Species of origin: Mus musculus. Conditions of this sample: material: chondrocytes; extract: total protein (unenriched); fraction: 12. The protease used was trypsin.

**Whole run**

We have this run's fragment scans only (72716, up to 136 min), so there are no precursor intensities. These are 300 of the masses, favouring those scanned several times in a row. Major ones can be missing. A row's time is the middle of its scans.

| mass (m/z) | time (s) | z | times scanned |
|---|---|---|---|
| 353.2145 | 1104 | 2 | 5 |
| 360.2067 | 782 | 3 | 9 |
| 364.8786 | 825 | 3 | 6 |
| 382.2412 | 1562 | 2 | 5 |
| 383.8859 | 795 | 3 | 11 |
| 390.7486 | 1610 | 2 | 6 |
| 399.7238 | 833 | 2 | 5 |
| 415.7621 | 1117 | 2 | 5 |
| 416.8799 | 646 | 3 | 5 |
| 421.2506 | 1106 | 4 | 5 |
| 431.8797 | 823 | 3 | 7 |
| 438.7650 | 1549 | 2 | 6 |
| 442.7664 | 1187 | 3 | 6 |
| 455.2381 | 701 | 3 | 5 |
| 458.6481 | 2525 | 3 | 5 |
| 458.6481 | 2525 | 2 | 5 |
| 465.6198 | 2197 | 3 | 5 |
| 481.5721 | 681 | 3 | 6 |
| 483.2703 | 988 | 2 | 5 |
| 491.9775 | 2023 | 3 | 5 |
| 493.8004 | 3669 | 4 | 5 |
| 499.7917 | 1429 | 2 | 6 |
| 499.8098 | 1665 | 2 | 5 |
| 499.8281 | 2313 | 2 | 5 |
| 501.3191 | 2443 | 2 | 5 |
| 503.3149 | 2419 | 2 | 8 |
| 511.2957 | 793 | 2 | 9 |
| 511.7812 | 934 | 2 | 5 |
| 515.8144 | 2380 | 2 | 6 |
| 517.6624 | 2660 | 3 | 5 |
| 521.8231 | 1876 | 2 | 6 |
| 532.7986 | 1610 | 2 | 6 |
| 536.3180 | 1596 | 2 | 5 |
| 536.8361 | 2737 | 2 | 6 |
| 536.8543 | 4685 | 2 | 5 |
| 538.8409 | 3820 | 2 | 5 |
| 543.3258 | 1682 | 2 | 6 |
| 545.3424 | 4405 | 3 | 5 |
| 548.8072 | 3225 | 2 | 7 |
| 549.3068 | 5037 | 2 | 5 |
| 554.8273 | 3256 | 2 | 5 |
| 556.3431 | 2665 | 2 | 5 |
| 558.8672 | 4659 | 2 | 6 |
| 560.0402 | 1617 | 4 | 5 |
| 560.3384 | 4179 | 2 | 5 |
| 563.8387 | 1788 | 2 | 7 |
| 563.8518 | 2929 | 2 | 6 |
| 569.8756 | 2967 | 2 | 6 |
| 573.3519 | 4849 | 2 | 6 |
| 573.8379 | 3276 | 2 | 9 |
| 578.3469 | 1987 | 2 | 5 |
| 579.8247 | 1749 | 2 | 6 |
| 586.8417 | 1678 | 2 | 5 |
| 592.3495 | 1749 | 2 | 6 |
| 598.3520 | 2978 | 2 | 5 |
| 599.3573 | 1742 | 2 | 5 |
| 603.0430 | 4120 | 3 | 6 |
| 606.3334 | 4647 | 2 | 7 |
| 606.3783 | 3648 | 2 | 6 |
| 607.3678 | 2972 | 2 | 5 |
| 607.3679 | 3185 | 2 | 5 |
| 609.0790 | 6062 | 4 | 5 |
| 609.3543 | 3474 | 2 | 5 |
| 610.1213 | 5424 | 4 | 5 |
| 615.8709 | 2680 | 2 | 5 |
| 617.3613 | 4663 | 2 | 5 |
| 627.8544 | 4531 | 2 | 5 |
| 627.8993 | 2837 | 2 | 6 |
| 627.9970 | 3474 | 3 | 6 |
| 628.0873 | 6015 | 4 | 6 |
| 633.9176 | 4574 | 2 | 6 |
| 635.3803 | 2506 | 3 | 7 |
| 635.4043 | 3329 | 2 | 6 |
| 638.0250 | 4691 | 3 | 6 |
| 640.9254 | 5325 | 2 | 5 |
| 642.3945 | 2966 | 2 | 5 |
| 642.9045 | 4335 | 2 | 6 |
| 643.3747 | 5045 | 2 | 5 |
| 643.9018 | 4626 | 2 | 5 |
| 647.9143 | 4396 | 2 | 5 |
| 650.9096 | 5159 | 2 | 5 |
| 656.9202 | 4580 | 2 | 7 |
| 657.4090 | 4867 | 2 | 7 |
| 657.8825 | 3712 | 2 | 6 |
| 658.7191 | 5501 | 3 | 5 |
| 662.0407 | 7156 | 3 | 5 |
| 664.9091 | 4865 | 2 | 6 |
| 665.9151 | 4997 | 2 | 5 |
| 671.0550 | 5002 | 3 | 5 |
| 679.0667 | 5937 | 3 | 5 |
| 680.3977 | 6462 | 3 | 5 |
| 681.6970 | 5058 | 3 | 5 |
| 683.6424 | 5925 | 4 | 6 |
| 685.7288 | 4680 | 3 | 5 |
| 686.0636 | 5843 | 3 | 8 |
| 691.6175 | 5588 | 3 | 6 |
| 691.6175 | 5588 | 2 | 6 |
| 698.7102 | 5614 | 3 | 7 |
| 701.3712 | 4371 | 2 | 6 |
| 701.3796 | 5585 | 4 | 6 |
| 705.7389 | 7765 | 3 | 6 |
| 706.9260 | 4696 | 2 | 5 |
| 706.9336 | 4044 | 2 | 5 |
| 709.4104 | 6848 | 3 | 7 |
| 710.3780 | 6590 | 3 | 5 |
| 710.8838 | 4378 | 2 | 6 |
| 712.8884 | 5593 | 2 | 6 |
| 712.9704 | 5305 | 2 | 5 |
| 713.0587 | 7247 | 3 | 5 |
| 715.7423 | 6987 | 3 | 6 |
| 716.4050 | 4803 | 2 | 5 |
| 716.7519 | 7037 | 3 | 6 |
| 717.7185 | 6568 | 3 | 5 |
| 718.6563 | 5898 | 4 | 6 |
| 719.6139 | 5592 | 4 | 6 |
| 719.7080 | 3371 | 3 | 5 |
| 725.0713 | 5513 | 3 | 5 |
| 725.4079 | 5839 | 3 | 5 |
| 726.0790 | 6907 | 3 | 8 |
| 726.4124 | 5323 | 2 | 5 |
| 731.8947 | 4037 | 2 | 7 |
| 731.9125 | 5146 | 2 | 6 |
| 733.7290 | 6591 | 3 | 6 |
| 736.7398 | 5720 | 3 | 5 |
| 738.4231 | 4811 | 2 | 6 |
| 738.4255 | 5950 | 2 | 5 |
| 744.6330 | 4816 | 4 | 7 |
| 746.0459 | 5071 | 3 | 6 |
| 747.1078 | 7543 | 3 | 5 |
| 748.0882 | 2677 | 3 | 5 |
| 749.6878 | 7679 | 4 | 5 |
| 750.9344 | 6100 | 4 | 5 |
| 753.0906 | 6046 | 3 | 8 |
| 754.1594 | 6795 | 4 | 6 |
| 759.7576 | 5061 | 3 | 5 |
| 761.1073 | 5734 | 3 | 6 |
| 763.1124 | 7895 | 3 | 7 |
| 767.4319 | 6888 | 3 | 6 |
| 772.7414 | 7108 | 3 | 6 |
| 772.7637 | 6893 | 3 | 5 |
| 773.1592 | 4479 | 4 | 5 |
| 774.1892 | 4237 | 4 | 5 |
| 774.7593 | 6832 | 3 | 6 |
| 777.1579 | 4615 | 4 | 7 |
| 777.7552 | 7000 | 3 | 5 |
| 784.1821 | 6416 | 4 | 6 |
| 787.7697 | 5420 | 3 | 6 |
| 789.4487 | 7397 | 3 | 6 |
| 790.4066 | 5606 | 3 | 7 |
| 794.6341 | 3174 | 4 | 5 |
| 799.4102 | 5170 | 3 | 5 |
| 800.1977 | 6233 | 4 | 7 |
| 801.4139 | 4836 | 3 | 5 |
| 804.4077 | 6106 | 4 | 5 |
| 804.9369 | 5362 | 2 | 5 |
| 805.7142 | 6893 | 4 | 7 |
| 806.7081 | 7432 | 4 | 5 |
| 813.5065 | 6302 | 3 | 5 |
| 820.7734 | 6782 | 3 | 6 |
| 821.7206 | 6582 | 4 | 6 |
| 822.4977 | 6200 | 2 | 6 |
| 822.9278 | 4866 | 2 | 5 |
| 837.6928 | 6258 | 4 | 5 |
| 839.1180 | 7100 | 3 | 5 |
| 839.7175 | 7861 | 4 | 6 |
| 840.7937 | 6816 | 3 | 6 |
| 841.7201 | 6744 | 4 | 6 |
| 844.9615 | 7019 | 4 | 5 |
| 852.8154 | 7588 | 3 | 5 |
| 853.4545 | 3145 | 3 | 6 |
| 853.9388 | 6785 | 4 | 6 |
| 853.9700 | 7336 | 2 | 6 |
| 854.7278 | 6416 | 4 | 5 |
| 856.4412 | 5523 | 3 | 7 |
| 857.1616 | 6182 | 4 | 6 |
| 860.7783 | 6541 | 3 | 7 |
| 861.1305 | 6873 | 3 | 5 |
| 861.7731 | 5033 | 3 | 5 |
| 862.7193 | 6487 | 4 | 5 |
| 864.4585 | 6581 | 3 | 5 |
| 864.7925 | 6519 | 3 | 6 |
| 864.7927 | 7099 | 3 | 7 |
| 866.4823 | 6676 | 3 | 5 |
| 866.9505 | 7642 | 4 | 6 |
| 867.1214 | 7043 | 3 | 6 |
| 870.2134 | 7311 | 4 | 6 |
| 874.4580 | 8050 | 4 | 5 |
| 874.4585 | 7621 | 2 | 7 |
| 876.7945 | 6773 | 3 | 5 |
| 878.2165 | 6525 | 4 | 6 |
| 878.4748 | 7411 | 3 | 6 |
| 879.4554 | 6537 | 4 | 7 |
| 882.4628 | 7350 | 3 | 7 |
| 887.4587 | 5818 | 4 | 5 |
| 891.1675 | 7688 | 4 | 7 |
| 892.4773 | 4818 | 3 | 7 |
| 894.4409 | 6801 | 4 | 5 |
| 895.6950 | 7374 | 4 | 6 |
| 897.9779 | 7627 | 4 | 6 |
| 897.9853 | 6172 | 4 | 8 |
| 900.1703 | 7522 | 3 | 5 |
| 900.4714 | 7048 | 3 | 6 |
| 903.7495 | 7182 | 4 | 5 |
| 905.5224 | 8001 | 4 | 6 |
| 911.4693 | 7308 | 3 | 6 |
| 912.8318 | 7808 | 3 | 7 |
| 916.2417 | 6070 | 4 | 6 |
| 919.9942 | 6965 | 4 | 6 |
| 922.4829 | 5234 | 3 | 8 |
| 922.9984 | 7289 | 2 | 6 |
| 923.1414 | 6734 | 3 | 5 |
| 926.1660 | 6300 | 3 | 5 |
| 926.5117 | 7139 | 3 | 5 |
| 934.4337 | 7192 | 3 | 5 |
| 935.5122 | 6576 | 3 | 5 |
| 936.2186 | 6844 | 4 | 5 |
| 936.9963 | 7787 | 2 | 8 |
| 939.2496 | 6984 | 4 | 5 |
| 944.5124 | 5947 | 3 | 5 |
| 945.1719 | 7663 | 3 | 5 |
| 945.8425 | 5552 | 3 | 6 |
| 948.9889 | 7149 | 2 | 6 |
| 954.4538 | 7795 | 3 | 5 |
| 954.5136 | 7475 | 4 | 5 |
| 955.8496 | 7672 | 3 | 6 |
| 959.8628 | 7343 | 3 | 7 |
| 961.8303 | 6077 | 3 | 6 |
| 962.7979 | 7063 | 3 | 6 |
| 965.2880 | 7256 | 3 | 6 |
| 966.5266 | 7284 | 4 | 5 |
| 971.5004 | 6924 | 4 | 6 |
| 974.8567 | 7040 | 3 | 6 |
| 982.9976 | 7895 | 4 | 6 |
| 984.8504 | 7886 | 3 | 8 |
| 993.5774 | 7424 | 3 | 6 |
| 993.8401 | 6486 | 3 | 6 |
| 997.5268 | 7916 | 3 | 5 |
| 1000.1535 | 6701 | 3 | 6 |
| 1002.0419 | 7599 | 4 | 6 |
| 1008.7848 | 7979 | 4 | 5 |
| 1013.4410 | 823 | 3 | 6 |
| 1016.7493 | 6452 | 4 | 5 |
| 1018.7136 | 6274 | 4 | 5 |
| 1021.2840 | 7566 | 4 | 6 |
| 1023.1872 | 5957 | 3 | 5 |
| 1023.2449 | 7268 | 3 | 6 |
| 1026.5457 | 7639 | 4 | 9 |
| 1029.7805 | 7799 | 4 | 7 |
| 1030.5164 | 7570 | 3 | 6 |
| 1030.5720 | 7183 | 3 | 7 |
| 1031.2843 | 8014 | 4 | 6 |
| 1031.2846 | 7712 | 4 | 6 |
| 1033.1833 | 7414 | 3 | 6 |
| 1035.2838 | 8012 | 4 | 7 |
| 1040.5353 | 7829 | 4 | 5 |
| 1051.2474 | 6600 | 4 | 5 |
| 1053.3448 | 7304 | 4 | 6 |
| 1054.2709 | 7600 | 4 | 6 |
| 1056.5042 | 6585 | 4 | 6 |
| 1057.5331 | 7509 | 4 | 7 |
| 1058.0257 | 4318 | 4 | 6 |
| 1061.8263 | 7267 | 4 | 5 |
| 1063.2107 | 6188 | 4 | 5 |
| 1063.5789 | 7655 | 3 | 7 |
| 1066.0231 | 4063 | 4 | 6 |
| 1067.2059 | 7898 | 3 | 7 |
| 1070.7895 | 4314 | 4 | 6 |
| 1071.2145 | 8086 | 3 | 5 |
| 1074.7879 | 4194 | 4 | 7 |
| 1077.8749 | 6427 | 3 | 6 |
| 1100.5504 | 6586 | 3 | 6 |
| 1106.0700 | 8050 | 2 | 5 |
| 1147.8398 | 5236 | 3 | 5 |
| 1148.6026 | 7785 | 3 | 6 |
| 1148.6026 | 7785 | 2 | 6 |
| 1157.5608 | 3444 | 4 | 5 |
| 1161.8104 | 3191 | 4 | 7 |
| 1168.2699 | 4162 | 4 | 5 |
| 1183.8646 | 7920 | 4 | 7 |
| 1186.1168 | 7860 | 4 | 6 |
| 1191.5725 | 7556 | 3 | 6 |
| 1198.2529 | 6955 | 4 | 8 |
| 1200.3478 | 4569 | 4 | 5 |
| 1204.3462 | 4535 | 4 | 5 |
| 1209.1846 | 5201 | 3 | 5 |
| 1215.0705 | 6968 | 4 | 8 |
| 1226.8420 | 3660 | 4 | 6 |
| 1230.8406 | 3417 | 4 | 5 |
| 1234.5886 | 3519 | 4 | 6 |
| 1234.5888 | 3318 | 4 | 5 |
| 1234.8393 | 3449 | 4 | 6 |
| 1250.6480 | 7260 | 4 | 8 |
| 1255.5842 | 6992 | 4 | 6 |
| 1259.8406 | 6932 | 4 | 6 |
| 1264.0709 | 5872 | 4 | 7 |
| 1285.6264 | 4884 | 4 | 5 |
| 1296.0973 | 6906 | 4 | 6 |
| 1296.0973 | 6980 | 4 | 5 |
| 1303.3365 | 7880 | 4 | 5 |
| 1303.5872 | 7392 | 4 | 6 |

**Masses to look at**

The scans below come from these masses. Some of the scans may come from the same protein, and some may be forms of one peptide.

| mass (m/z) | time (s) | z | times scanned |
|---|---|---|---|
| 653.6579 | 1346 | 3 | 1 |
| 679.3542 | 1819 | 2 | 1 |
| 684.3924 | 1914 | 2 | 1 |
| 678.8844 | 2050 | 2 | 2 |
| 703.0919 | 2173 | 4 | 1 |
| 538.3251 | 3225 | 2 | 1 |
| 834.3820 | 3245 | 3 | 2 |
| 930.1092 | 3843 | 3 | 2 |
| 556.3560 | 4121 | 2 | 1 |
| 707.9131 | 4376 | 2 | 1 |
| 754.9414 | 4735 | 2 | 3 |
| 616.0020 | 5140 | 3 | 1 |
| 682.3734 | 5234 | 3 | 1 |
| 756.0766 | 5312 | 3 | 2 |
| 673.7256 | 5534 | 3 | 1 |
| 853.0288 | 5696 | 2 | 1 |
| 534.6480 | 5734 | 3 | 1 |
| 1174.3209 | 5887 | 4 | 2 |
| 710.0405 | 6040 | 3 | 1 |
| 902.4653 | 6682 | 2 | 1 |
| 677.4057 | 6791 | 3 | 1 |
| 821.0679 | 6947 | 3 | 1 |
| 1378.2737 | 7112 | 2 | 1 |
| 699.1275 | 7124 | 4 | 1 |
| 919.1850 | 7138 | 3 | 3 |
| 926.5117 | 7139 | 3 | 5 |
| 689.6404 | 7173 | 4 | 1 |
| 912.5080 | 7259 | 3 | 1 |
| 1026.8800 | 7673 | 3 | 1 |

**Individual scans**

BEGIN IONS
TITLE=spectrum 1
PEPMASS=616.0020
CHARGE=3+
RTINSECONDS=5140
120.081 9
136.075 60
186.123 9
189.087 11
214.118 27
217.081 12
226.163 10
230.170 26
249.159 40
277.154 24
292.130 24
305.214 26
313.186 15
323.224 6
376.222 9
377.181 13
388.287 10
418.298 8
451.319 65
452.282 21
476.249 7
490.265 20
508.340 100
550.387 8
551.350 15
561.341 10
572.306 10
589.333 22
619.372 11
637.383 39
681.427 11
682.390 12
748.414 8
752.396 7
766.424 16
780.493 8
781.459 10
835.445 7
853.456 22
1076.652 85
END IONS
Peak assignments:
| m/z | ion |
|---|---|
| 451.32 | y1 |
| 226.16 | y1²⁺ |
| 508.34 | y2 |
| 637.38 | y3 |
| 766.42 | y4 |
| 853.46 | y5 |
| 277.15 | b2 |
| 376.22 | b3 |
| 490.27 | b4 |
| 589.33 | b5 |
| 752.40 | b6 |
| 619.37 | y3-H2O |
| 748.41 | y4-H2O |
| 835.45 | y5-H2O |
| 572.31 | b5-NH3 |
| 249.16 | a2 |
| 561.34 | a5 |
| 186.12 | int VN-CO |
| 189.09 | int SE-CO |
| 214.12 | int VN |
| 217.08 | int SE |
| 292.13 | int YQ |
| 313.19 | int VNV |
| 377.18 | int NVY |
| 476.25 | int VNVY |
| 136.08 | Imm-Y |
| 305.21 | tag ion |
Sequence: YIVNVYQISEEGK[TMTpro] (99%)

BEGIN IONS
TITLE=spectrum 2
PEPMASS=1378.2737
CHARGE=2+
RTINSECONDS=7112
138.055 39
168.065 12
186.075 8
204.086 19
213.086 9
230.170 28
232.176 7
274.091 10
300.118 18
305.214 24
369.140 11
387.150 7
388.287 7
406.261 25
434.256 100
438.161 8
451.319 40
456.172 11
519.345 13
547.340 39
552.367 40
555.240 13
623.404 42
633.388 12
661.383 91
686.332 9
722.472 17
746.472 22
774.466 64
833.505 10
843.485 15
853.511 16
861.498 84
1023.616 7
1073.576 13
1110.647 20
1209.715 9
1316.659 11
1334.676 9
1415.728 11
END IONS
Peak assignments:
| m/z | ion |
|---|---|
| 451.32 | y1 |
| 552.37 | y2 |
| 623.40 | y3 |
| 722.47 | y4 |
| 853.51 | y5 |
| 1023.62 | y7 |
| 1110.65 | y8 |
| 1209.72 | y9 |
| 434.26 | b1 |
| 547.34 | b2 |
| 661.38 | b3 |
| 774.47 | b4 |
| 861.50 | b5 |
| 1073.58 | b7 |
| 1334.68 | b10 |
| 843.49 | b5-H2O |
| 1316.66 | b10-H2O |
| 1415.73 | b11-H2O |
| 406.26 | a1 |
| 519.35 | a2 |
| 633.39 | a3 |
| 746.47 | a4 |
| 833.51 | a5 |
| 213.09 | int PD |
| 300.12 | int SPD |
| 387.15 | int SPDS |
| 305.21 | tag ion |
Sequence: [TMTpro]-EINLSPDSSSVIVSGLMVATK[TMTpro] (99%)

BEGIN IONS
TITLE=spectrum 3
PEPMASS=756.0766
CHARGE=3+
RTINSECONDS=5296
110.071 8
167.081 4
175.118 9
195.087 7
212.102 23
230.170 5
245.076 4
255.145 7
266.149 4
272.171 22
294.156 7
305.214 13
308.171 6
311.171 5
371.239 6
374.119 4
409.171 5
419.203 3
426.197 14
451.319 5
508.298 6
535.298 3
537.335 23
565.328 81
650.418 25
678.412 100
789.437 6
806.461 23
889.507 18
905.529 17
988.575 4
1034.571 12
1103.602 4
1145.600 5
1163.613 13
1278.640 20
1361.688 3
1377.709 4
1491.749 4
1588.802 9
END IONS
Peak assignments:
| m/z | ion |
|---|---|
| 175.12 | y1 |
| 272.17 | y2 |
| 371.24 | y3 |
| 508.30 | y4 |
| 806.46 | y7 |
| 905.53 | y8 |
| 1034.57 | y9 |
| 1163.61 | y10 |
| 1278.64 | y11 |
| 1377.71 | y12 |
| 1491.75 | y13 |
| 565.33 | b2 |
| 678.41 | b3 |
| 889.51 | b5 |
| 988.58 | b6 |
| 1103.60 | b7 |
| 1361.69 | b9 |
| 1588.80 | b11 |
| 255.15 | y2-NH3 |
| 789.44 | y7-NH3 |
| 1145.60 | y10-H2O |
| 537.34 | a2 |
| 650.42 | a3 |
| 195.09 | int GH |
| 212.10 | int PN |
| 245.08 | int DE |
| 294.16 | int GHV |
| 308.17 | int IGH |
| 311.17 | int PNV |
| 374.12 | int DEE |
| 426.20 | int PNVD |
| 110.07 | Imm-H |
| 305.21 | tag ion |
Sequence: [TMTpro]-PYLPNVDEEVQIGHVPR (98%)

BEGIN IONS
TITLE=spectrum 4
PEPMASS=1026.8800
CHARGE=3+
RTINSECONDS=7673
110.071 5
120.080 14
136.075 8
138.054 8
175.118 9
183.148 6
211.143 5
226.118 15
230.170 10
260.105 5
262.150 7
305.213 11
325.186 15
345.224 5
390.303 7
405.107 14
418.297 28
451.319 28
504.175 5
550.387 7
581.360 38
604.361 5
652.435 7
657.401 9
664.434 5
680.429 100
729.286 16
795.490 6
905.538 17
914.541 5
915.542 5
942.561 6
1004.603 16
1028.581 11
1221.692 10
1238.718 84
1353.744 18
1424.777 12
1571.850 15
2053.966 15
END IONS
Peak assignments:
| m/z | ion |
|---|---|
| 175.12 | y1 |
| 345.22 | y3 |
| 657.40 | y6 |
| 914.54 | y9 |
| 1028.58 | y10 |
| 1238.72 | y12 |
| 1353.74 | y13 |
| 1424.78 | y14 |
| 1571.85 | y15 |
| 418.30 | b1 |
| 581.36 | b2 |
| 680.43 | b3 |
| 905.54 | b5 |
| 1004.60 | b6 |
| 1221.69 | y12-NH3 |
| 390.30 | a1 |
| 652.44 | a3 |
| 183.15 | int PL-CO |
| 211.14 | int PL |
| 226.12 | int PQ |
| 260.11 | int VC[Carbamidomethyl] |
| 325.19 | int VPQ |
| 405.11 | int C[Carbamidomethyl]ED |
| 504.18 | int VC[Carbamidomethyl]ED |
| 729.29 | int PQVC[Carbamidomethyl]ED |
| 120.08 | Imm-F |
| 136.08 | Imm-Y |
| 305.21 | tag ion |
| 915.54 | y9+i |
Sequence: [TMTpro]-IYVPQVC[Carbamidomethyl]EDVFADPLNSAVQLAGLR (99%)

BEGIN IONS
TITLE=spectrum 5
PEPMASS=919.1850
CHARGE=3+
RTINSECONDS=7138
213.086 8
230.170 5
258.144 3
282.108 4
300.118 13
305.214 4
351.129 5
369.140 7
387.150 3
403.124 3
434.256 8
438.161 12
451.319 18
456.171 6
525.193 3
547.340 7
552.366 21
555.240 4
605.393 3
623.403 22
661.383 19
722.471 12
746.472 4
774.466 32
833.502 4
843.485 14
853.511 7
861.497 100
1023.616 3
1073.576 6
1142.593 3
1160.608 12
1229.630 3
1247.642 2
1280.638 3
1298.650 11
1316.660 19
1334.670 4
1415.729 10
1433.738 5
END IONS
Same neutral mass as scan 2, in a different charge state and at about the same time. The peaks in common include that scan's b7, b10, y1, y2, y3, y4, y5 and y7.
Peak assignments:
| m/z | ion |
|---|---|
| 451.32 | y1 |
| 552.37 | y2 |
| 623.40 | y3 |
| 722.47 | y4 |
| 853.51 | y5 |
| 1023.62 | y7 |
| 434.26 | b1 |
| 547.34 | b2 |
| 661.38 | b3 |
| 774.47 | b4 |
| 861.50 | b5 |
| 1073.58 | b7 |
| 1160.61 | b8 |
| 1247.64 | b9 |
| 1334.67 | b10 |
| 1433.74 | b11 |
| 605.39 | y3-H2O |
| 843.49 | b5-H2O |
| 1142.59 | b8-H2O |
| 1229.63 | b9-H2O |
| 1316.66 | b10-H2O |
| 1415.73 | b11-H2O |
| 746.47 | a4 |
| 833.50 | a5 |
| 213.09 | int PD |
| 258.14 | int SGL |
| 282.11 | int SPD-H2O |
| 300.12 | int SPD |
| 387.15 | int SPDS |
| 305.21 | tag ion |
Sequence: [TMTpro]-EINLSPDSSSVIVSGLMVATK[TMTpro] (99%)

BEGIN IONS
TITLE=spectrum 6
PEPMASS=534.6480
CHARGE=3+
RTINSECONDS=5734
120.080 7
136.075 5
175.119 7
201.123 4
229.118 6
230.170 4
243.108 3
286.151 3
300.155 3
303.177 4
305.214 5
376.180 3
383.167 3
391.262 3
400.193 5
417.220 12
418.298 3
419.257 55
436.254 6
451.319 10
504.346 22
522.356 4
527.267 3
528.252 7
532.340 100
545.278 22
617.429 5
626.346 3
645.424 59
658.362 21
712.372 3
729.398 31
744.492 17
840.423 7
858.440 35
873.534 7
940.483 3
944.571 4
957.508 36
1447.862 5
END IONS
Peak assignments:
| m/z | ion |
|---|---|
| 175.12 | y1 |
| 303.18 | y2 |
| 417.22 | y3 |
| 545.28 | y4 |
| 658.36 | y5 |
| 729.40 | y6 |
| 858.44 | y7 |
| 957.51 | y8 |
| 419.26 | b1 |
| 532.34 | b2 |
| 645.42 | b3 |
| 744.49 | b4 |
| 873.53 | b5 |
| 944.57 | b6 |
| 286.15 | y2-NH3 |
| 400.19 | y3-NH3 |
| 527.27 | y4-H2O |
| 528.25 | y4-NH3 |
| 712.37 | y6-NH3 |
| 840.42 | y7-H2O |
| 940.48 | y8-NH3 |
| 391.26 | a1 |
| 504.35 | a2 |
| 617.43 | a3 |
| 201.12 | int VE-CO |
| 229.12 | int VE |
| 243.11 | int QN |
| 300.16 | int VEA |
| 305.21 | tag ion |
Sequence: [TMTpro]-NIIVEALQNQR (99%)

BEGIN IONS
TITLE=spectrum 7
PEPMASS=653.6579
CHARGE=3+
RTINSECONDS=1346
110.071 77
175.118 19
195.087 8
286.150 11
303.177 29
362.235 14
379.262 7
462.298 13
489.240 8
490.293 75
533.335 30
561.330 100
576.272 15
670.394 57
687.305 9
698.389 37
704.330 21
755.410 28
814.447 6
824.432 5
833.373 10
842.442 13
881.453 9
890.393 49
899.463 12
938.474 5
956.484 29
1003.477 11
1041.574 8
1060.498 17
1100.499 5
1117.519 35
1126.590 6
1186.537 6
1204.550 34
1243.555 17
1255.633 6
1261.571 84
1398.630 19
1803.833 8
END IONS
Peak assignments:
| m/z | ion |
|---|---|
| 175.12 | y1 |
| 303.18 | y2 |
| 489.24 | y4 |
| 576.27 | y5 |
| 704.33 | y6 |
| 833.37 | y7 |
| 890.39 | y8 |
| 1003.48 | y9 |
| 1060.50 | y10 |
| 1117.52 | y11 |
| 1204.55 | y12 |
| 1261.57 | y13 |
| 1398.63 | y14 |
| 362.24 | b1 |
| 490.29 | b2 |
| 561.33 | b3 |
| 698.39 | b4 |
| 755.41 | b5 |
| 842.44 | b6 |
| 899.46 | b7 |
| 956.48 | b8 |
| 1126.59 | b10 |
| 1255.63 | b11 |
| 286.15 | y2-NH3 |
| 687.31 | y6-NH3 |
| 1100.50 | y11-NH3 |
| 1186.54 | y12-H2O |
| 1243.56 | y13-H2O |
| 824.43 | b6-H2O |
| 881.45 | b7-H2O |
| 938.47 | b8-H2O |
| 462.30 | a2 |
| 533.34 | a3 |
| 670.39 | a4 |
| 814.45 | a6 |
| 195.09 | int HG |
| 110.07 | Imm-H |
Sequence: [TMTpro]-GQAHGSGGLGEQSGEQR (99%)

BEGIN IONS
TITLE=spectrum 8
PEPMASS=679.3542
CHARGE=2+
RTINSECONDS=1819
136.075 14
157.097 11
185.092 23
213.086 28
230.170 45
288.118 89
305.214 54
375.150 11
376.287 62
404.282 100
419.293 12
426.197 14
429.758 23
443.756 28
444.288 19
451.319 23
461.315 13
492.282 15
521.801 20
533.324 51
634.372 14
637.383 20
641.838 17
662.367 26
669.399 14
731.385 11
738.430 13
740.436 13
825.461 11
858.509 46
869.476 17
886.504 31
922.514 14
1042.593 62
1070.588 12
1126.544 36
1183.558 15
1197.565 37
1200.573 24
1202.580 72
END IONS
Peak assignments:
| m/z | ion |
|---|---|
| 288.12 | y3 |
| 375.15 | y4 |
| 461.32 | b1 |
| 886.50 | b6 |
| 443.76 | b6²⁺ |
| 492.28 | b7²⁺ |
| 1070.59 | b8 |
| 641.84 | b10²⁺ |
| 669.40 | b4-NH3 |
| 740.44 | b5-NH3 |
| 869.48 | b6-NH3 |
| 858.51 | a6 |
| 1042.59 | a8 |
| 426.20 | int PGAAE |
| 305.21 | tag ion |
Sequence: [TMTpro]-RPGAAEPSPDG (99%)

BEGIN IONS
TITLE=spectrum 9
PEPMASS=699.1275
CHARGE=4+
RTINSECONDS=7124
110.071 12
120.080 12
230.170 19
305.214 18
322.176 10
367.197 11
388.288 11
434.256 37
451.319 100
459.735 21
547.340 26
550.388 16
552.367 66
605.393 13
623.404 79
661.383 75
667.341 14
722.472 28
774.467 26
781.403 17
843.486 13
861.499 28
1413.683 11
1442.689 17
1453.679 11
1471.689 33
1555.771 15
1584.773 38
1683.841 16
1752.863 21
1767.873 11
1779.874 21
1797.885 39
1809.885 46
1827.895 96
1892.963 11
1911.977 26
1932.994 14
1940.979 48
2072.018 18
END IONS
Relative to scan 5, the neutral mass is about 37.95 Da heavier. Recurring here: that scan's b2, b3, b4, b5, y1, y2, y3 and y4. Moved by the same mass: that scan's b11 to 1471.69.
Peak assignments:
| m/z | ion |
|---|---|
| 451.32 | y1 |
| 552.37 | y2 |
| 623.40 | y3 |
| 722.47 | y4 |
| 1932.99 | y16 |
| 434.26 | b1 |
| 547.34 | b2 |
| 661.38 | b3 |
| 774.47 | b4 |
| 861.50 | b5 |
| 1471.69 | b11 |
| 1584.77 | b12 |
| 1683.84 | b13 |
| 1827.90 | b15 |
| 1940.98 | b16 |
| 2072.02 | b17 |
| 605.39 | y3-H2O |
| 843.49 | b5-H2O |
| 1453.68 | b11-H2O |
| 1752.86 | b14-H2O |
| 1809.89 | b15-H2O |
| 305.21 | tag ion |
Sequence: [TMTpro]-EINLSPDSSSVIVSGLMVATK[TMTpro] and a calcium ion in place of two protons (+37.947 Da), position not fixed by the fragments (90%)

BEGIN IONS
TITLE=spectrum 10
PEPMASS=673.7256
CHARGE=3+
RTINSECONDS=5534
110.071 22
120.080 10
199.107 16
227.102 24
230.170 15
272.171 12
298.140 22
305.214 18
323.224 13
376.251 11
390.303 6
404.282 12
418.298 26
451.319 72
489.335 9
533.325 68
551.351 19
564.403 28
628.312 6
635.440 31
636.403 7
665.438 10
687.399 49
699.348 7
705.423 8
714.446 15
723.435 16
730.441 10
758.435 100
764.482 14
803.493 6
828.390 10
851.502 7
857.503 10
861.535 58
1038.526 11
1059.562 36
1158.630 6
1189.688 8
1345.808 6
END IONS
Peak assignments:
| m/z | ion |
|---|---|
| 451.32 | y1 |
| 564.40 | y2 |
| 635.44 | y3 |
| 764.48 | y4 |
| 861.54 | y5 |
| 418.30 | b1 |
| 533.33 | b2 |
| 687.40 | b4 |
| 758.44 | b5 |
| 857.50 | b6 |
| 1059.56 | b8 |
| 1158.63 | b9 |
| 390.30 | a1 |
| 730.44 | a5 |
| 199.11 | int PE-CO |
| 227.10 | int PE |
| 298.14 | int PEA |
| 305.21 | tag ion |
Sequence: [TMTpro]-LDPGAVSDVPEAIK[TMTpro] (99%)

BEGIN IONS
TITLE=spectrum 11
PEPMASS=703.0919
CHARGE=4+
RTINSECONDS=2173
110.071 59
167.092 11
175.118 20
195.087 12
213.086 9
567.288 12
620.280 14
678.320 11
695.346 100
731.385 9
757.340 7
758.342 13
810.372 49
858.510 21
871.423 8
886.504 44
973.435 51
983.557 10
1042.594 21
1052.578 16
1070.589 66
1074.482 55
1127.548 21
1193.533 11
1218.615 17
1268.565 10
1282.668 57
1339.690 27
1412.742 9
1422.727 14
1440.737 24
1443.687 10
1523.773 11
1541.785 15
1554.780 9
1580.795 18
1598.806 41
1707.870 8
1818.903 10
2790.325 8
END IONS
Peak assignments:
| m/z | ion |
|---|---|
| 175.12 | y1 |
| 567.29 | y4 |
| 695.35 | y5 |
| 810.37 | y6 |
| 973.44 | y7 |
| 1074.48 | y8 |
| 1268.57 | y10 |
| 886.50 | b6 |
| 983.56 | b7 |
| 1070.59 | b8 |
| 1282.67 | b10 |
| 1339.69 | b11 |
| 1440.74 | b12 |
| 1541.79 | b13 |
| 1598.81 | b14 |
| 678.32 | y5-NH3 |
| 1193.53 | y9-H2O |
| 1052.58 | b8-H2O |
| 1422.73 | b12-H2O |
| 1523.77 | b13-H2O |
| 1580.80 | b14-H2O |
| 1818.90 | b16-H2O |
| 858.51 | a6 |
| 1042.59 | a8 |
| 1412.74 | a12 |
| 167.09 | int GH-CO |
| 195.09 | int GH |
| 213.09 | int PD |
| 110.07 | Imm-H |
Sequence: [TMTpro]-RPGAAEPSPDGTTGHTYN[Deamidated]QYTQR (99%)

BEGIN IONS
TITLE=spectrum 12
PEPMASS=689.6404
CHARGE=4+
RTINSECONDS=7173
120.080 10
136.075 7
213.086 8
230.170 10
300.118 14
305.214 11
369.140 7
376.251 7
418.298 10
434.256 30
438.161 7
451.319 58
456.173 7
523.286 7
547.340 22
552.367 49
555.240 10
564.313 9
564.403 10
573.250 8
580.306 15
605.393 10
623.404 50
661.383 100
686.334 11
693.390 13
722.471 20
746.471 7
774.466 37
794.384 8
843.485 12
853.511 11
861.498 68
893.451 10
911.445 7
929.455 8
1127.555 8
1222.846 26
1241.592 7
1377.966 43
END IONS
The same neutral mass as scan 2, at another charge. The peaks in common include that scan's b3, b4, b5, y1, y2, y3, y4 and y5.
Peak assignments:
| m/z | ion |
|---|---|
| 451.32 | y1 |
| 552.37 | y2 |
| 623.40 | y3 |
| 722.47 | y4 |
| 853.51 | y5 |
| 434.26 | b1 |
| 547.34 | b2 |
| 661.38 | b3 |
| 774.47 | b4 |
| 861.50 | b5 |
| 605.39 | y3-H2O |
| 843.49 | b5-H2O |
| 746.47 | a4 |
| 213.09 | int PD |
| 300.12 | int SPD |
| 573.25 | int PDSSSV |
| 305.21 | tag ion |
Sequence: [TMTpro]-EINLSPDSSSVIVSGLMVATK[TMTpro] (99%)

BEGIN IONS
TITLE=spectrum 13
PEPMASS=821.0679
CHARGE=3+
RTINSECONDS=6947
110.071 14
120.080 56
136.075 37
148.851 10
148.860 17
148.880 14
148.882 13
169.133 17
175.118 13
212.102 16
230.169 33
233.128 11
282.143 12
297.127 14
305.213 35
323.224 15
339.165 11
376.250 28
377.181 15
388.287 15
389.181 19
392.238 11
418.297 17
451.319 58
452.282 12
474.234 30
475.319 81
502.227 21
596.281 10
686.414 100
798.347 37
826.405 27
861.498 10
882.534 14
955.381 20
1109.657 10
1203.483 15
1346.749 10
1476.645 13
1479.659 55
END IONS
Peak assignments: no assignments
Sequence: unassigned

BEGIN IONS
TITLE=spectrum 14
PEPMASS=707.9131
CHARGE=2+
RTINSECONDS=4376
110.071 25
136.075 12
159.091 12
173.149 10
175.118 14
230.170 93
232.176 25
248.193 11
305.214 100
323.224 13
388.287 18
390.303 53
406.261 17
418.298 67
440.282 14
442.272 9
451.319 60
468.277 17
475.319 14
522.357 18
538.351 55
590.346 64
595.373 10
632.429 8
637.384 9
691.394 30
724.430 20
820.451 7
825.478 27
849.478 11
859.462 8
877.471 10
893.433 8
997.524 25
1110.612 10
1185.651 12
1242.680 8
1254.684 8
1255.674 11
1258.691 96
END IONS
Peak assignments:
| m/z | ion |
|---|---|
| 451.32 | y1 |
| 538.35 | y2 |
| 724.43 | y3 |
| 825.48 | y4 |
| 997.52 | y6 |
| 418.30 | b1 |
| 475.32 | b2 |
| 590.35 | b3 |
| 691.39 | b4 |
| 877.47 | b5 |
| 859.46 | b5-H2O |
| 390.30 | a1 |
| 849.48 | a5 |
| 159.09 | Imm-W |
| 305.21 | tag ion |
Sequence: [TMTpro]-IGDTWSK[TMTpro] (99%)

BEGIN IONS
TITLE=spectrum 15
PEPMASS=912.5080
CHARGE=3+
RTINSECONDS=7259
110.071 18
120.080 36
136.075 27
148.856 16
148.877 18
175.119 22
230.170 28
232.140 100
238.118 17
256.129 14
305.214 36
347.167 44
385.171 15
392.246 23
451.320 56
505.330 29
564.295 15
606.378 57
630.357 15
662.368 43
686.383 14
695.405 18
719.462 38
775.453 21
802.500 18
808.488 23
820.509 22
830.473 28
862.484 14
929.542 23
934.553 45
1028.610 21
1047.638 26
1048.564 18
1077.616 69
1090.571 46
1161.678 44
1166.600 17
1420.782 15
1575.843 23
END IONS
Peak assignments:
| m/z | ion |
|---|---|
| 175.12 | y1 |
| 232.14 | y2 |
| 1420.78 | y13 |
| 392.25 | b1 |
| 505.33 | b2 |
| 606.38 | b3 |
| 719.46 | b4 |
| 820.51 | b5 |
| 934.55 | b6 |
| 1047.64 | b7 |
| 1161.68 | b8 |
| 802.50 | b5-H2O |
| 238.12 | int PGT-H2O |
| 256.13 | int PGT |
| 385.17 | int PGTE |
| 136.08 | Imm-Y |
| 305.21 | tag ion |
Sequence: [TMTpro]-SITLTNLNPGTEYVVSIIAVNGR (90%)

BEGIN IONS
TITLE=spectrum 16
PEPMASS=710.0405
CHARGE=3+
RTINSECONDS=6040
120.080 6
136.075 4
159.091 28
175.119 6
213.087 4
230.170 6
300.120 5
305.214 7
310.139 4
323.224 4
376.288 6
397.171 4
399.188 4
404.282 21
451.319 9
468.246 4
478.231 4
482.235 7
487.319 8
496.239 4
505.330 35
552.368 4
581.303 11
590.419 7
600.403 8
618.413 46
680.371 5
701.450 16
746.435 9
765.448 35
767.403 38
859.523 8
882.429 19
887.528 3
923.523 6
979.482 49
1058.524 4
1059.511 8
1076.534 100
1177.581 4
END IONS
Peak assignments:
| m/z | ion |
|---|---|
| 175.12 | y1 |
| 482.24 | y4 |
| 581.30 | y5 |
| 680.37 | y6 |
| 767.40 | y7 |
| 882.43 | y8 |
| 979.48 | y9 |
| 1076.53 | y10 |
| 1177.58 | y11 |
| 404.28 | b1 |
| 505.33 | b2 |
| 618.41 | b3 |
| 765.45 | b4 |
| 1058.52 | y10-H2O |
| 1059.51 | y10-NH3 |
| 487.32 | b2-H2O |
| 600.40 | b3-H2O |
| 701.45 | b4-CH4SO |
| 887.53 | b5-CH4SO |
| 376.29 | a1 |
| 590.42 | a3 |
| 213.09 | int PD |
| 300.12 | int PDS |
| 310.14 | int PPD |
| 397.17 | int PPDS |
| 399.19 | int PDSV |
| 496.24 | int PPDSV |
| 136.08 | Imm-Y |
| 159.09 | Imm-W |
| 305.21 | tag ion |
Sequence: [TMTpro]-VTIM[Oxidation]WTPPDSVVSGYR (99%)

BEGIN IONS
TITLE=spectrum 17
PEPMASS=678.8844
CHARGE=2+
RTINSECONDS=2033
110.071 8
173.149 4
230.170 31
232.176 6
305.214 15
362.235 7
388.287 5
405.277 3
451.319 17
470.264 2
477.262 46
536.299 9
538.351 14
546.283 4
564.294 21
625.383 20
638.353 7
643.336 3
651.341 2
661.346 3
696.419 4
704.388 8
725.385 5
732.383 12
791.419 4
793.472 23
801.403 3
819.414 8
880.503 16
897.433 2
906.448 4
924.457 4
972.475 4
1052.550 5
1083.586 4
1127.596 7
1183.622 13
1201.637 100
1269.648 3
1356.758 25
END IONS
Peak assignments:
| m/z | ion |
|---|---|
| 451.32 | y1 |
| 538.35 | y2 |
| 625.38 | y3 |
| 696.42 | y4 |
| 793.47 | y5 |
| 880.50 | y6 |
| 362.24 | b1 |
| 477.26 | b2 |
| 564.29 | b3 |
| 661.35 | b4 |
| 732.38 | b5 |
| 819.41 | b6 |
| 906.45 | b7 |
| 546.28 | b3-H2O |
| 643.34 | b4-H2O |
| 801.40 | b6-H2O |
| 536.30 | a3 |
| 704.39 | a5 |
| 791.42 | a6 |
| 1356.76 | p |
| 305.21 | tag ion |
Sequence: [TMTpro]-GDSPASSK[TMTpro] (99%)

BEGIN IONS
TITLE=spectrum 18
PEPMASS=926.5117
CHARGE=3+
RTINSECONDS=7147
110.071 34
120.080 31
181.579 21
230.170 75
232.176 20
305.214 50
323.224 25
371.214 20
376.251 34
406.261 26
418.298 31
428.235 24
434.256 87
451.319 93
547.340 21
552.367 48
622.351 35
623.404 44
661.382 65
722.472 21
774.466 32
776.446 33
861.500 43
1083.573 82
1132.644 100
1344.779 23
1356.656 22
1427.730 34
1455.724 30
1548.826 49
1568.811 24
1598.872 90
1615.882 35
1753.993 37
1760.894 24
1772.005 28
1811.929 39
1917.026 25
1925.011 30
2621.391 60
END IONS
Compared with scan 5, the neutral mass is about 21.98 Da heavier. Shared peaks include scan 5's b2, b3, b4, b5, y1, y2, y3 and y4. Moved by the same mass: that scan's b10 to 1356.66, b11 to 1455.72.
Peak assignments:
| m/z | ion |
|---|---|
| 451.32 | y1 |
| 552.37 | y2 |
| 623.40 | y3 |
| 722.47 | y4 |
| 1917.03 | y16 |
| 434.26 | b1 |
| 547.34 | b2 |
| 661.38 | b3 |
| 774.47 | b4 |
| 861.50 | b5 |
| 1356.66 | b10 |
| 1455.72 | b11 |
| 1568.81 | b12 |
| 1811.93 | b15 |
| 1925.01 | b16 |
| 406.26 | a1 |
| 1427.73 | a11 |
| 305.21 | tag ion |
Sequence: [TMTpro]-EINLSPDSSSVIVSGLMVATK[TMTpro] with a sodium ion in place of a proton (+21.982 Da); the site is not settled (90%)

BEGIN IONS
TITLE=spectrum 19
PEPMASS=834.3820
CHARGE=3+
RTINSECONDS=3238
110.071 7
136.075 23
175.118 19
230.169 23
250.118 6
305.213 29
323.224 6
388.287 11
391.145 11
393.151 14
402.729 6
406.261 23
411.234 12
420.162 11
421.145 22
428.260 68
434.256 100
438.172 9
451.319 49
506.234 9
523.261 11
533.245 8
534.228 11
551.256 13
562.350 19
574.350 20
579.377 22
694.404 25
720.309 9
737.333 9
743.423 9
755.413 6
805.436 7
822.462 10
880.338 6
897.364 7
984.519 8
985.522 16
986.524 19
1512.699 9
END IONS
Peak assignments:
| m/z | ion |
|---|---|
| 451.32 | y1 |
| 579.38 | y2 |
| 694.40 | y3 |
| 822.46 | y4 |
| 438.17 | b4 |
| 551.26 | b5 |
| 737.33 | b6 |
| 897.36 | b7 |
| 562.35 | y2-NH3 |
| 805.44 | y4-NH3 |
| 402.73 | y4-H2O²⁺ |
| 420.16 | b4-H2O |
| 421.15 | b4-NH3 |
| 533.25 | b5-H2O |
| 534.23 | b5-NH3 |
| 720.31 | b6-NH3 |
| 880.34 | b7-NH3 |
| 523.26 | a5 |
| 110.07 | Imm-H |
| 136.08 | Imm-Y |
| 305.21 | tag ion |
Sequence: QDGHLWC[Carbamidomethyl]STTSNYEQDQK[TMTpro] (90%)

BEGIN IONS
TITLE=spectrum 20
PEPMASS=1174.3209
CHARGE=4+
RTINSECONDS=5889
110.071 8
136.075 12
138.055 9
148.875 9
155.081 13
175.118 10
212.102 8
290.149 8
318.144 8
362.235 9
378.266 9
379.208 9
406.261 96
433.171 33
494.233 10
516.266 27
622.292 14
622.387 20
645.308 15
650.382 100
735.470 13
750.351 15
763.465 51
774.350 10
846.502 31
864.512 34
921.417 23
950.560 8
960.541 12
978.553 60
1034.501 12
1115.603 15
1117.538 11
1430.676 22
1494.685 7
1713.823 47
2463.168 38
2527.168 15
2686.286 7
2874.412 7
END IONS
Peak assignments:
| m/z | ion |
|---|---|
| 175.12 | y1 |
| 379.21 | y3 |
| 516.27 | y4 |
| 645.31 | y5 |
| 774.35 | y6 |
| 921.42 | y7 |
| 1034.50 | y8 |
| 1494.69 | y12 |
| 2527.17 | y22 |
| 406.26 | b1 |
| 650.38 | b3 |
| 763.47 | b4 |
| 864.51 | b5 |
| 978.55 | b6 |
| 1117.54 | y9-CH4SO |
| 1430.68 | y12-CH4SO |
| 1713.82 | y15-CH4SO |
| 2463.17 | y22-CH4SO |
| 2874.41 | y26-CH4SO |
| 846.50 | b5-H2O |
| 960.54 | b6-H2O |
| 1115.60 | b8-NH3 |
| 378.27 | a1 |
| 622.39 | a3 |
| 735.47 | a4 |
| 950.56 | a6 |
| 155.08 | int PG |
| 212.10 | int NP |
| 318.14 | int PGY |
| 433.17 | int PGYD |
| 494.23 | int PGTTH |
| 622.29 | int PGTTHQ |
| 110.07 | Imm-H |
| 136.08 | Imm-Y |
Sequence: [TMTpro]-TPFITNPGYDTEN[Deamidated]GIQLPGTTHQQPSVGQQM[Oxidation]IFEEHGFR as its M+1 isotope (80%)

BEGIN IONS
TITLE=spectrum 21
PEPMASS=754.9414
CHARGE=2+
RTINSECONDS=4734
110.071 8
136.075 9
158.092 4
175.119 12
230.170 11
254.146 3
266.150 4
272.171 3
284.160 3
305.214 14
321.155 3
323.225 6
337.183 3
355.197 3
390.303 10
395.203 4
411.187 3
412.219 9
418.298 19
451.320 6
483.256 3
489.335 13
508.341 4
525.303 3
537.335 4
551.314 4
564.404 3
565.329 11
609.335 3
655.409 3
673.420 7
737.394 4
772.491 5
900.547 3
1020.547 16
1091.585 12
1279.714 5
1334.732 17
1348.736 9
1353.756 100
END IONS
Peak assignments:
| m/z | ion |
|---|---|
| 175.12 | y1 |
| 395.20 | y3 |
| 609.34 | y5 |
| 737.39 | y6 |
| 1020.55 | y9 |
| 1091.59 | y10 |
| 418.30 | b1 |
| 489.34 | b2 |
| 673.42 | b4 |
| 772.49 | b5 |
| 900.55 | b6 |
| 158.09 | y1-NH3 |
| 321.16 | y2-NH3 |
| 655.41 | b4-H2O |
| 390.30 | a1 |
| 266.15 | int PSV-H2O |
| 284.16 | int PSV |
| 355.20 | int APSV |
| 412.22 | int PSVQ |
| 525.30 | int PSVQL |
| 136.08 | Imm-Y |
| 305.21 | tag ion |
Sequence: [TMTpro]-IAPSVQLTGYR (99%)

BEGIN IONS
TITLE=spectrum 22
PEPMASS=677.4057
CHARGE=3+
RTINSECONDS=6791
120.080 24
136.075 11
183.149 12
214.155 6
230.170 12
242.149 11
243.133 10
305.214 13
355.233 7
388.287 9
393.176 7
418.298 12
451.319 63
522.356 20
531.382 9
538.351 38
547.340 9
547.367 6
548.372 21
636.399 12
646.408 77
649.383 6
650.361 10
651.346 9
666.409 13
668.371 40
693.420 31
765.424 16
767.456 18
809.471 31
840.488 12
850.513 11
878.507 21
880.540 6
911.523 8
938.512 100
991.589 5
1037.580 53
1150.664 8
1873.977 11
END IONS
Peak assignments:
| m/z | ion |
|---|---|
| 451.32 | y1 |
| 538.35 | y2 |
| 666.41 | y3 |
| 767.46 | y4 |
| 880.54 | y5 |
| 418.30 | b1 |
| 531.38 | b2 |
| 646.41 | b3 |
| 809.47 | b4 |
| 938.51 | b5 |
| 1037.58 | b6 |
| 1150.66 | b7 |
| 649.38 | y3-NH3 |
| 136.08 | Imm-Y |
| 305.21 | tag ion |
Sequence: [TMTpro]-ILDYEVILTQSK[TMTpro] (99%)

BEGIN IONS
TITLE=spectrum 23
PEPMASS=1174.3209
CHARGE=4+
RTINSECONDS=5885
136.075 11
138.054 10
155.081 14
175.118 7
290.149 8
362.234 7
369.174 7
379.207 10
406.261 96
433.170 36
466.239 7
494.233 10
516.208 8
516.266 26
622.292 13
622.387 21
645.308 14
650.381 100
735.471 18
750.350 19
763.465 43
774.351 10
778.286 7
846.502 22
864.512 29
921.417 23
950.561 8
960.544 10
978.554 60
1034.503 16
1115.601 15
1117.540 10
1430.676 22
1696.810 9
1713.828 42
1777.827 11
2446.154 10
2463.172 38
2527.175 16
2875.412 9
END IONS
Peak assignments:
| m/z | ion |
|---|---|
| 175.12 | y1 |
| 379.21 | y3 |
| 516.27 | y4 |
| 645.31 | y5 |
| 774.35 | y6 |
| 921.42 | y7 |
| 1034.50 | y8 |
| 1777.83 | y15 |
| 2527.18 | y22 |
| 406.26 | b1 |
| 650.38 | b3 |
| 763.47 | b4 |
| 864.51 | b5 |
| 978.55 | b6 |
| 1117.54 | y9-CH4SO |
| 1430.68 | y12-CH4SO |
| 1713.83 | y15-CH4SO |
| 2463.17 | y22-CH4SO |
| 846.50 | b5-H2O |
| 960.54 | b6-H2O |
| 1115.60 | b8-NH3 |
| 622.39 | a3 |
| 735.47 | a4 |
| 950.56 | a6 |
| 155.08 | int PG |
| 433.17 | int PGYD |
| 494.23 | int PGTTH |
| 622.29 | int PGTTHQ |
| 136.08 | Imm-Y |
Sequence: [TMTpro]-TPFITNPGYDTEN[Deamidated]GIQLPGTTHQQPSVGQQM[Oxidation]IFEEHGFR as its M+1 isotope (80%)

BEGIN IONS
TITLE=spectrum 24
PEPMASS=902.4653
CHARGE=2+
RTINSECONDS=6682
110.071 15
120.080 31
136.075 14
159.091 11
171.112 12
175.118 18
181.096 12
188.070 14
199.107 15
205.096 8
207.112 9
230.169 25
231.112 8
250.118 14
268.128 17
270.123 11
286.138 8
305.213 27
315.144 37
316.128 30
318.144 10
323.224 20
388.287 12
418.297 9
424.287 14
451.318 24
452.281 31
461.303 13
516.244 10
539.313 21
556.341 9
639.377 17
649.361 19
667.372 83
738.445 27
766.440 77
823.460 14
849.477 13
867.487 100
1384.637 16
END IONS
Peak assignments:
| m/z | ion |
|---|---|
| 205.10 | y1 |
| 452.28 | b1 |
| 539.31 | b2 |
| 667.37 | b3 |
| 766.44 | b4 |
| 867.49 | b5 |
| 315.14 | y2-H2O |
| 316.13 | y2-NH3 |
| 649.36 | b3-H2O |
| 849.48 | b5-H2O |
| 424.29 | a1 |
| 639.38 | a3 |
| 738.45 | a4 |
| 171.11 | int TP-CO |
| 181.10 | int TP-H2O |
| 199.11 | int TP |
| 268.13 | int PTS-H2O |
| 286.14 | int PTS |
| 120.08 | Imm-F |
| 159.09 | Imm-W |
| 305.21 | tag ion |
Sequence: [TMTpro]-FSQVTPTSFTAQW (99%)

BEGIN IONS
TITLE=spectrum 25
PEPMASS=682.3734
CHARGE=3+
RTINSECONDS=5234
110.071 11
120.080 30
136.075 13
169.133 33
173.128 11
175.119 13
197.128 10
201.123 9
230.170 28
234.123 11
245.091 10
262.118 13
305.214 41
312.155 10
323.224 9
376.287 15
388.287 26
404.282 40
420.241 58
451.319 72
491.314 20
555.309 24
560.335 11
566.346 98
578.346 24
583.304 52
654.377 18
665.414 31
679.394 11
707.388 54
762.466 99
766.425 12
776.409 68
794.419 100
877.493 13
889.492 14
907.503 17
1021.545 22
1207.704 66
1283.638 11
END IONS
Peak assignments:
| m/z | ion |
|---|---|
| 451.32 | y1 |
| 566.35 | y2 |
| 665.41 | y3 |
| 762.47 | y4 |
| 877.49 | y5 |
| 404.28 | b1 |
| 491.31 | b2 |
| 578.35 | b3 |
| 707.39 | b4 |
| 794.42 | b5 |
| 907.50 | b6 |
| 1021.55 | b7 |
| 1283.64 | b9 |
| 560.34 | b3-H2O |
| 776.41 | b5-H2O |
| 889.49 | b6-H2O |
| 376.29 | a1 |
| 679.39 | a4 |
| 766.43 | a5 |
| 169.13 | int PV-CO |
| 173.13 | int SI-CO |
| 197.13 | int PV |
| 201.12 | int SI |
| 234.12 | int NF-CO |
| 262.12 | int NF |
| 312.16 | int DPV |
| 120.08 | Imm-F |
| 305.21 | tag ion |
Sequence: [TMTpro]-VSSESINFDPVDK[TMTpro] (99%)

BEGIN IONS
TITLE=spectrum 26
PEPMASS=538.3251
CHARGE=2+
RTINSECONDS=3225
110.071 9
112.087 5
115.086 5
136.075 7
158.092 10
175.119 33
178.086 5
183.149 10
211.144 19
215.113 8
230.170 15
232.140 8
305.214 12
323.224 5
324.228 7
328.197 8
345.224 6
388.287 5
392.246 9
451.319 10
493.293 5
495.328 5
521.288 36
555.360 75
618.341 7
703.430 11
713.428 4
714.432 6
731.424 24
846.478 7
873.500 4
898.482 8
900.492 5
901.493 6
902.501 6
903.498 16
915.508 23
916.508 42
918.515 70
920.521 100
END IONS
Peak assignments:
| m/z | ion |
|---|---|
| 175.12 | y1 |
| 232.14 | y2 |
| 345.22 | y3 |
| 555.36 | y5 |
| 392.25 | b1 |
| 521.29 | b2 |
| 618.34 | b3 |
| 731.42 | b4 |
| 158.09 | y1-NH3 |
| 215.11 | y2-NH3 |
| 328.20 | y3-NH3 |
| 493.29 | a2 |
| 703.43 | a4 |
| 324.23 | int PLI |
| 112.09 | Imm-R-NH3 |
| 305.21 | tag ion |
Sequence: [TMTpro]-SEPLIGR (99%)

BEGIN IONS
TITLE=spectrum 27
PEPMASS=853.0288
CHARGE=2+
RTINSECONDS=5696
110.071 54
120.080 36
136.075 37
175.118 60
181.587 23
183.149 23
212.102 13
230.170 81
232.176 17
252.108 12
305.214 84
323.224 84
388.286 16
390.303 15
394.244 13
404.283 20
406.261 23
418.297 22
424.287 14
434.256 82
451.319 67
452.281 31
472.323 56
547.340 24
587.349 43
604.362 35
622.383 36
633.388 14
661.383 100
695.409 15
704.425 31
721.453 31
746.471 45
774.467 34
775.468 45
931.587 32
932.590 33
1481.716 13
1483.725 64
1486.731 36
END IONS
Peak assignments:
| m/z | ion |
|---|---|
| 451.32 | y1 |
| 622.38 | y3 |
| 721.45 | y4 |
| 931.59 | y6 |
| 434.26 | b1 |
| 547.34 | b2 |
| 604.36 | b3 |
| 661.38 | b4 |
| 774.47 | b5 |
| 704.43 | y4-NH3 |
| 406.26 | a1 |
| 633.39 | a4 |
| 746.47 | a5 |
| 305.21 | tag ion |
| 932.59 | y6+i |
Sequence: [TMTpro]-ELGGIPIVGNK[TMTpro] (99%)

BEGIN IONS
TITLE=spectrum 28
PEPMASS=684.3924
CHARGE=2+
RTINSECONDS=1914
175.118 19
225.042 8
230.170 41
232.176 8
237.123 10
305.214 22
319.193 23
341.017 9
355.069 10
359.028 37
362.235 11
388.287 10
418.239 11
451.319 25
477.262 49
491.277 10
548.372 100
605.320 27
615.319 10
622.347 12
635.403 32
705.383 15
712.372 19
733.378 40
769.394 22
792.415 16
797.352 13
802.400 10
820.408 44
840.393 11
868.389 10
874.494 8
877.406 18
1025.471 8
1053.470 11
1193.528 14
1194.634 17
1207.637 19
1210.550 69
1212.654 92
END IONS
Peak assignments:
| m/z | ion |
|---|---|
| 451.32 | y1 |
| 548.37 | y2 |
| 635.40 | y3 |
| 362.24 | b1 |
| 477.26 | b2 |
| 605.32 | b3 |
| 733.38 | b4 |
| 820.41 | b5 |
| 874.49 | y5-NH3 |
| 802.40 | b5-H2O |
| 705.38 | a4 |
| 792.42 | a5 |
| 305.21 | tag ion |
Sequence: [TMTpro]-GN[Deamidated]QQSPK[TMTpro] (99%)

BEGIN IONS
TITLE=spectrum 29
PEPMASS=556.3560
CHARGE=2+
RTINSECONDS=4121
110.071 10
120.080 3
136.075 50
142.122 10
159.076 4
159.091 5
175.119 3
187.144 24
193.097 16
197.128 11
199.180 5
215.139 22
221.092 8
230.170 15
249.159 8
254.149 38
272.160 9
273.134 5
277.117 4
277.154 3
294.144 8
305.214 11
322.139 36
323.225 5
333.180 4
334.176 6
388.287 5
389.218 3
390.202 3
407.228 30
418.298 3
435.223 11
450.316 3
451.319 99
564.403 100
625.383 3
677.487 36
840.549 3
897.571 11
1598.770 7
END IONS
Peak assignments:
| m/z | ion |
|---|---|
| 451.32 | y1 |
| 564.40 | y2 |
| 677.49 | y3 |
| 840.55 | y4 |
| 897.57 | y5 |
| 215.14 | b2 |
| 272.16 | b3 |
| 435.22 | b4 |
| 197.13 | b2-H2O |
| 254.15 | b3-H2O |
| 187.14 | a2 |
| 407.23 | a4 |
| 159.08 | int TG |
| 193.10 | int GY-CO |
| 221.09 | int GY |
| 249.16 | int YI-CO |
| 277.15 | int YI |
| 322.14 | int TGY |
| 334.18 | int GYI |
| 136.08 | Imm-Y |
| 305.21 | tag ion |
Sequence: ITGYIIK[TMTpro] (99%)

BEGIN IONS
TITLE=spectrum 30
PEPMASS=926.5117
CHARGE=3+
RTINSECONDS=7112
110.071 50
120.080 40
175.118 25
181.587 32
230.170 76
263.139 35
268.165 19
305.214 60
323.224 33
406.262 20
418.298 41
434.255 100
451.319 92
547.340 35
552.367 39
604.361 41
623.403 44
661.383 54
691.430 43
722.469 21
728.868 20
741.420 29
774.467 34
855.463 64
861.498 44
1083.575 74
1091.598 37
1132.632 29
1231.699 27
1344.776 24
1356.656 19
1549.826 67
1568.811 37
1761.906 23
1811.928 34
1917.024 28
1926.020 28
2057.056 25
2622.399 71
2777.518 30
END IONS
The same precursor as scan 18. Recurring here: scan 18's b10, b12, b15, y1, y2, y3, y4 and y16.
Peak assignments:
| m/z | ion |
|---|---|
| 451.32 | y1 |
| 552.37 | y2 |
| 623.40 | y3 |
| 722.47 | y4 |
| 1917.02 | y16 |
| 434.26 | b1 |
| 547.34 | b2 |
| 661.38 | b3 |
| 774.47 | b4 |
| 861.50 | b5 |
| 1356.66 | b10 |
| 1568.81 | b12 |
| 1811.93 | b15 |
| 406.26 | a1 |
| 2777.52 | p |
| 305.21 | tag ion |
Sequence: [TMTpro]-EINLSPDSSSVIVSGLMVATK[TMTpro], carrying a sodium ion in place of a proton (+21.982 Da) at an undetermined site (90%)

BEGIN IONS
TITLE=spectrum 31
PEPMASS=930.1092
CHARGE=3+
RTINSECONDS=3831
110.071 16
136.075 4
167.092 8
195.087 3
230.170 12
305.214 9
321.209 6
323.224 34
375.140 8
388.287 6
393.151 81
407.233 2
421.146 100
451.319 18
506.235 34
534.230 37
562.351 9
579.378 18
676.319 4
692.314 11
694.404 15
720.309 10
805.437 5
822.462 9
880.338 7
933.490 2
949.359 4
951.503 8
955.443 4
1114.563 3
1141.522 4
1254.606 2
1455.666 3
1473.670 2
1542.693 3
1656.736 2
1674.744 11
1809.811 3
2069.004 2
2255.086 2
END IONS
Peak assignments:
| m/z | ion |
|---|---|
| 451.32 | y1 |
| 579.38 | y2 |
| 694.40 | y3 |
| 822.46 | y4 |
| 951.50 | y5 |
| 1114.56 | y6 |
| 1473.67 | b10 |
| 1674.74 | b12 |
| 562.35 | y2-NH3 |
| 805.44 | y4-NH3 |
| 933.49 | y5-H2O |
| 1455.67 | b10-H2O |
| 1542.69 | b11-H2O |
| 1656.74 | b12-H2O |
| 110.07 | Imm-H |
| 136.08 | Imm-Y |
| 305.21 | tag ion |
Sequence: [TMTpro]-Q[Ammonia-loss]DGHLWC[Carbamidomethyl]STTSNYEQDQK[TMTpro] (30%)

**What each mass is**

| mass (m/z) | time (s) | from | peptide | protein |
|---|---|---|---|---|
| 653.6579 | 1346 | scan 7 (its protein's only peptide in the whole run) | [TMTpro]-GQAHGSGGLGEQSGEQR | Naa10 (rests on one peptide) |
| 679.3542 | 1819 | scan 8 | [TMTpro]-RPGAAEPSPDG | Fn1 |
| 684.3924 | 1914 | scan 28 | [TMTpro]-GN[Deamidated]QQSPK[TMTpro] | Fn1 |
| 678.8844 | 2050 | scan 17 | [TMTpro]-GDSPASSK[TMTpro] | Fn1 |
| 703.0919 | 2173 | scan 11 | [TMTpro]-RPGAAEPSPDGTTGHTYN[Deamidated]QYTQR | Fn1 |
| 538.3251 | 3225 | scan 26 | [TMTpro]-SEPLIGR | Fn1 |
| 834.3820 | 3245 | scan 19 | QDGHLWC[Carbamidomethyl]STTSNYEQDQK[TMTpro] | Fn1 |
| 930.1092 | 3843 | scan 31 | [TMTpro]-Q[Ammonia-loss]DGHLWC[Carbamidomethyl]STTSNYEQDQK[TMTpro] (only a guess) | Fn1, if the peptide is right |
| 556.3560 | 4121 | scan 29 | ITGYIIK[TMTpro] | Fn1 |
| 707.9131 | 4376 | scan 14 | [TMTpro]-IGDTWSK[TMTpro] | Fn1 |
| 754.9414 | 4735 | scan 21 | [TMTpro]-IAPSVQLTGYR | Fn1 |
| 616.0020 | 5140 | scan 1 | YIVNVYQISEEGK[TMTpro] | Fn1 |
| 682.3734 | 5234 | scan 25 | [TMTpro]-VSSESINFDPVDK[TMTpro] | Il6st |
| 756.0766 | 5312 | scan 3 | [TMTpro]-PYLPNVDEEVQIGHVPR | Fn1 |
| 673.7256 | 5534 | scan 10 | [TMTpro]-LDPGAVSDVPEAIK[TMTpro] | Pi4ka |
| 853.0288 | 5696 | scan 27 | [TMTpro]-ELGGIPIVGNK[TMTpro] | Armc10 |
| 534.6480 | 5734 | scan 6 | [TMTpro]-NIIVEALQNQR | Fn1 |
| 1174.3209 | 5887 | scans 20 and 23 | [TMTpro]-TPFITNPGYDTEN[Deamidated]GIQLPGTTHQQPSVGQQM[Oxidation]IFEEHGFR as its M+1 isotope (uncertain) | Fn1, if the peptide is right |
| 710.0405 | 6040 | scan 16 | [TMTpro]-VTIM[Oxidation]WTPPDSVVSGYR | Fn1 |
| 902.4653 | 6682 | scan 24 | [TMTpro]-FSQVTPTSFTAQW | Fn1 |
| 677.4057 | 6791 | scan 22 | [TMTpro]-ILDYEVILTQSK[TMTpro] | Il6st |
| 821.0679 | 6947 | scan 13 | no label | - |
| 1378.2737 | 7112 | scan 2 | [TMTpro]-EINLSPDSSSVIVSGLMVATK[TMTpro] | Fn1 |
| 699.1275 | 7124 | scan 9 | [TMTpro]-EINLSPDSSSVIVSGLMVATK[TMTpro] and a calcium ion in place of two protons (+37.947 Da), position not fixed by the fragments | Fn1 |
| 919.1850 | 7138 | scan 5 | [TMTpro]-EINLSPDSSSVIVSGLMVATK[TMTpro] | Fn1 |
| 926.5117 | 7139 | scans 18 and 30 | [TMTpro]-EINLSPDSSSVIVSGLMVATK[TMTpro] with a sodium ion in place of a proton (+21.982 Da); the site is not settled | Fn1 |
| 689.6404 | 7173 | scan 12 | [TMTpro]-EINLSPDSSSVIVSGLMVATK[TMTpro] | Fn1 |
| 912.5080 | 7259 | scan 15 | [TMTpro]-SITLTNLNPGTEYVVSIIAVNGR | Fn1 |
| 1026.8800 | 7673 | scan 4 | [TMTpro]-IYVPQVC[Carbamidomethyl]EDVFADPLNSAVQLAGLR | Armc10 |

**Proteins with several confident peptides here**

- Scans 1, 2, 3, 5, 6, 8, 9, 11, 12, 14, 15, 16, 17, 18, 19, 21, 24, 26, 28, 29 and 30: 16 peptides of Fibronectin (Fn1, P11276). These scans cover residues 243-249, 380-397, 785-797, 922-937, 1070-1076, 1502-1524, 1615-1622, 1820-1843, 1857-1877, 2020-2026, 2072-2078, 2165-2181, 2259-2269 and 2425-2447 of its 2477 residues. Scans 20, 23 and 31 may belong here too.
- Scans 4 and 27: 2 peptides of Armadillo repeat-containing protein 10 (Armc10, Q9D0L7). These scans cover residues 99-109 and 140-164 of its 306 residues.
- Scans 22 and 25: 2 peptides of Interleukin-6 receptor subunit beta (Il6st, Q00560). These scans cover residues 205-217 and 361-372 of its 917 residues.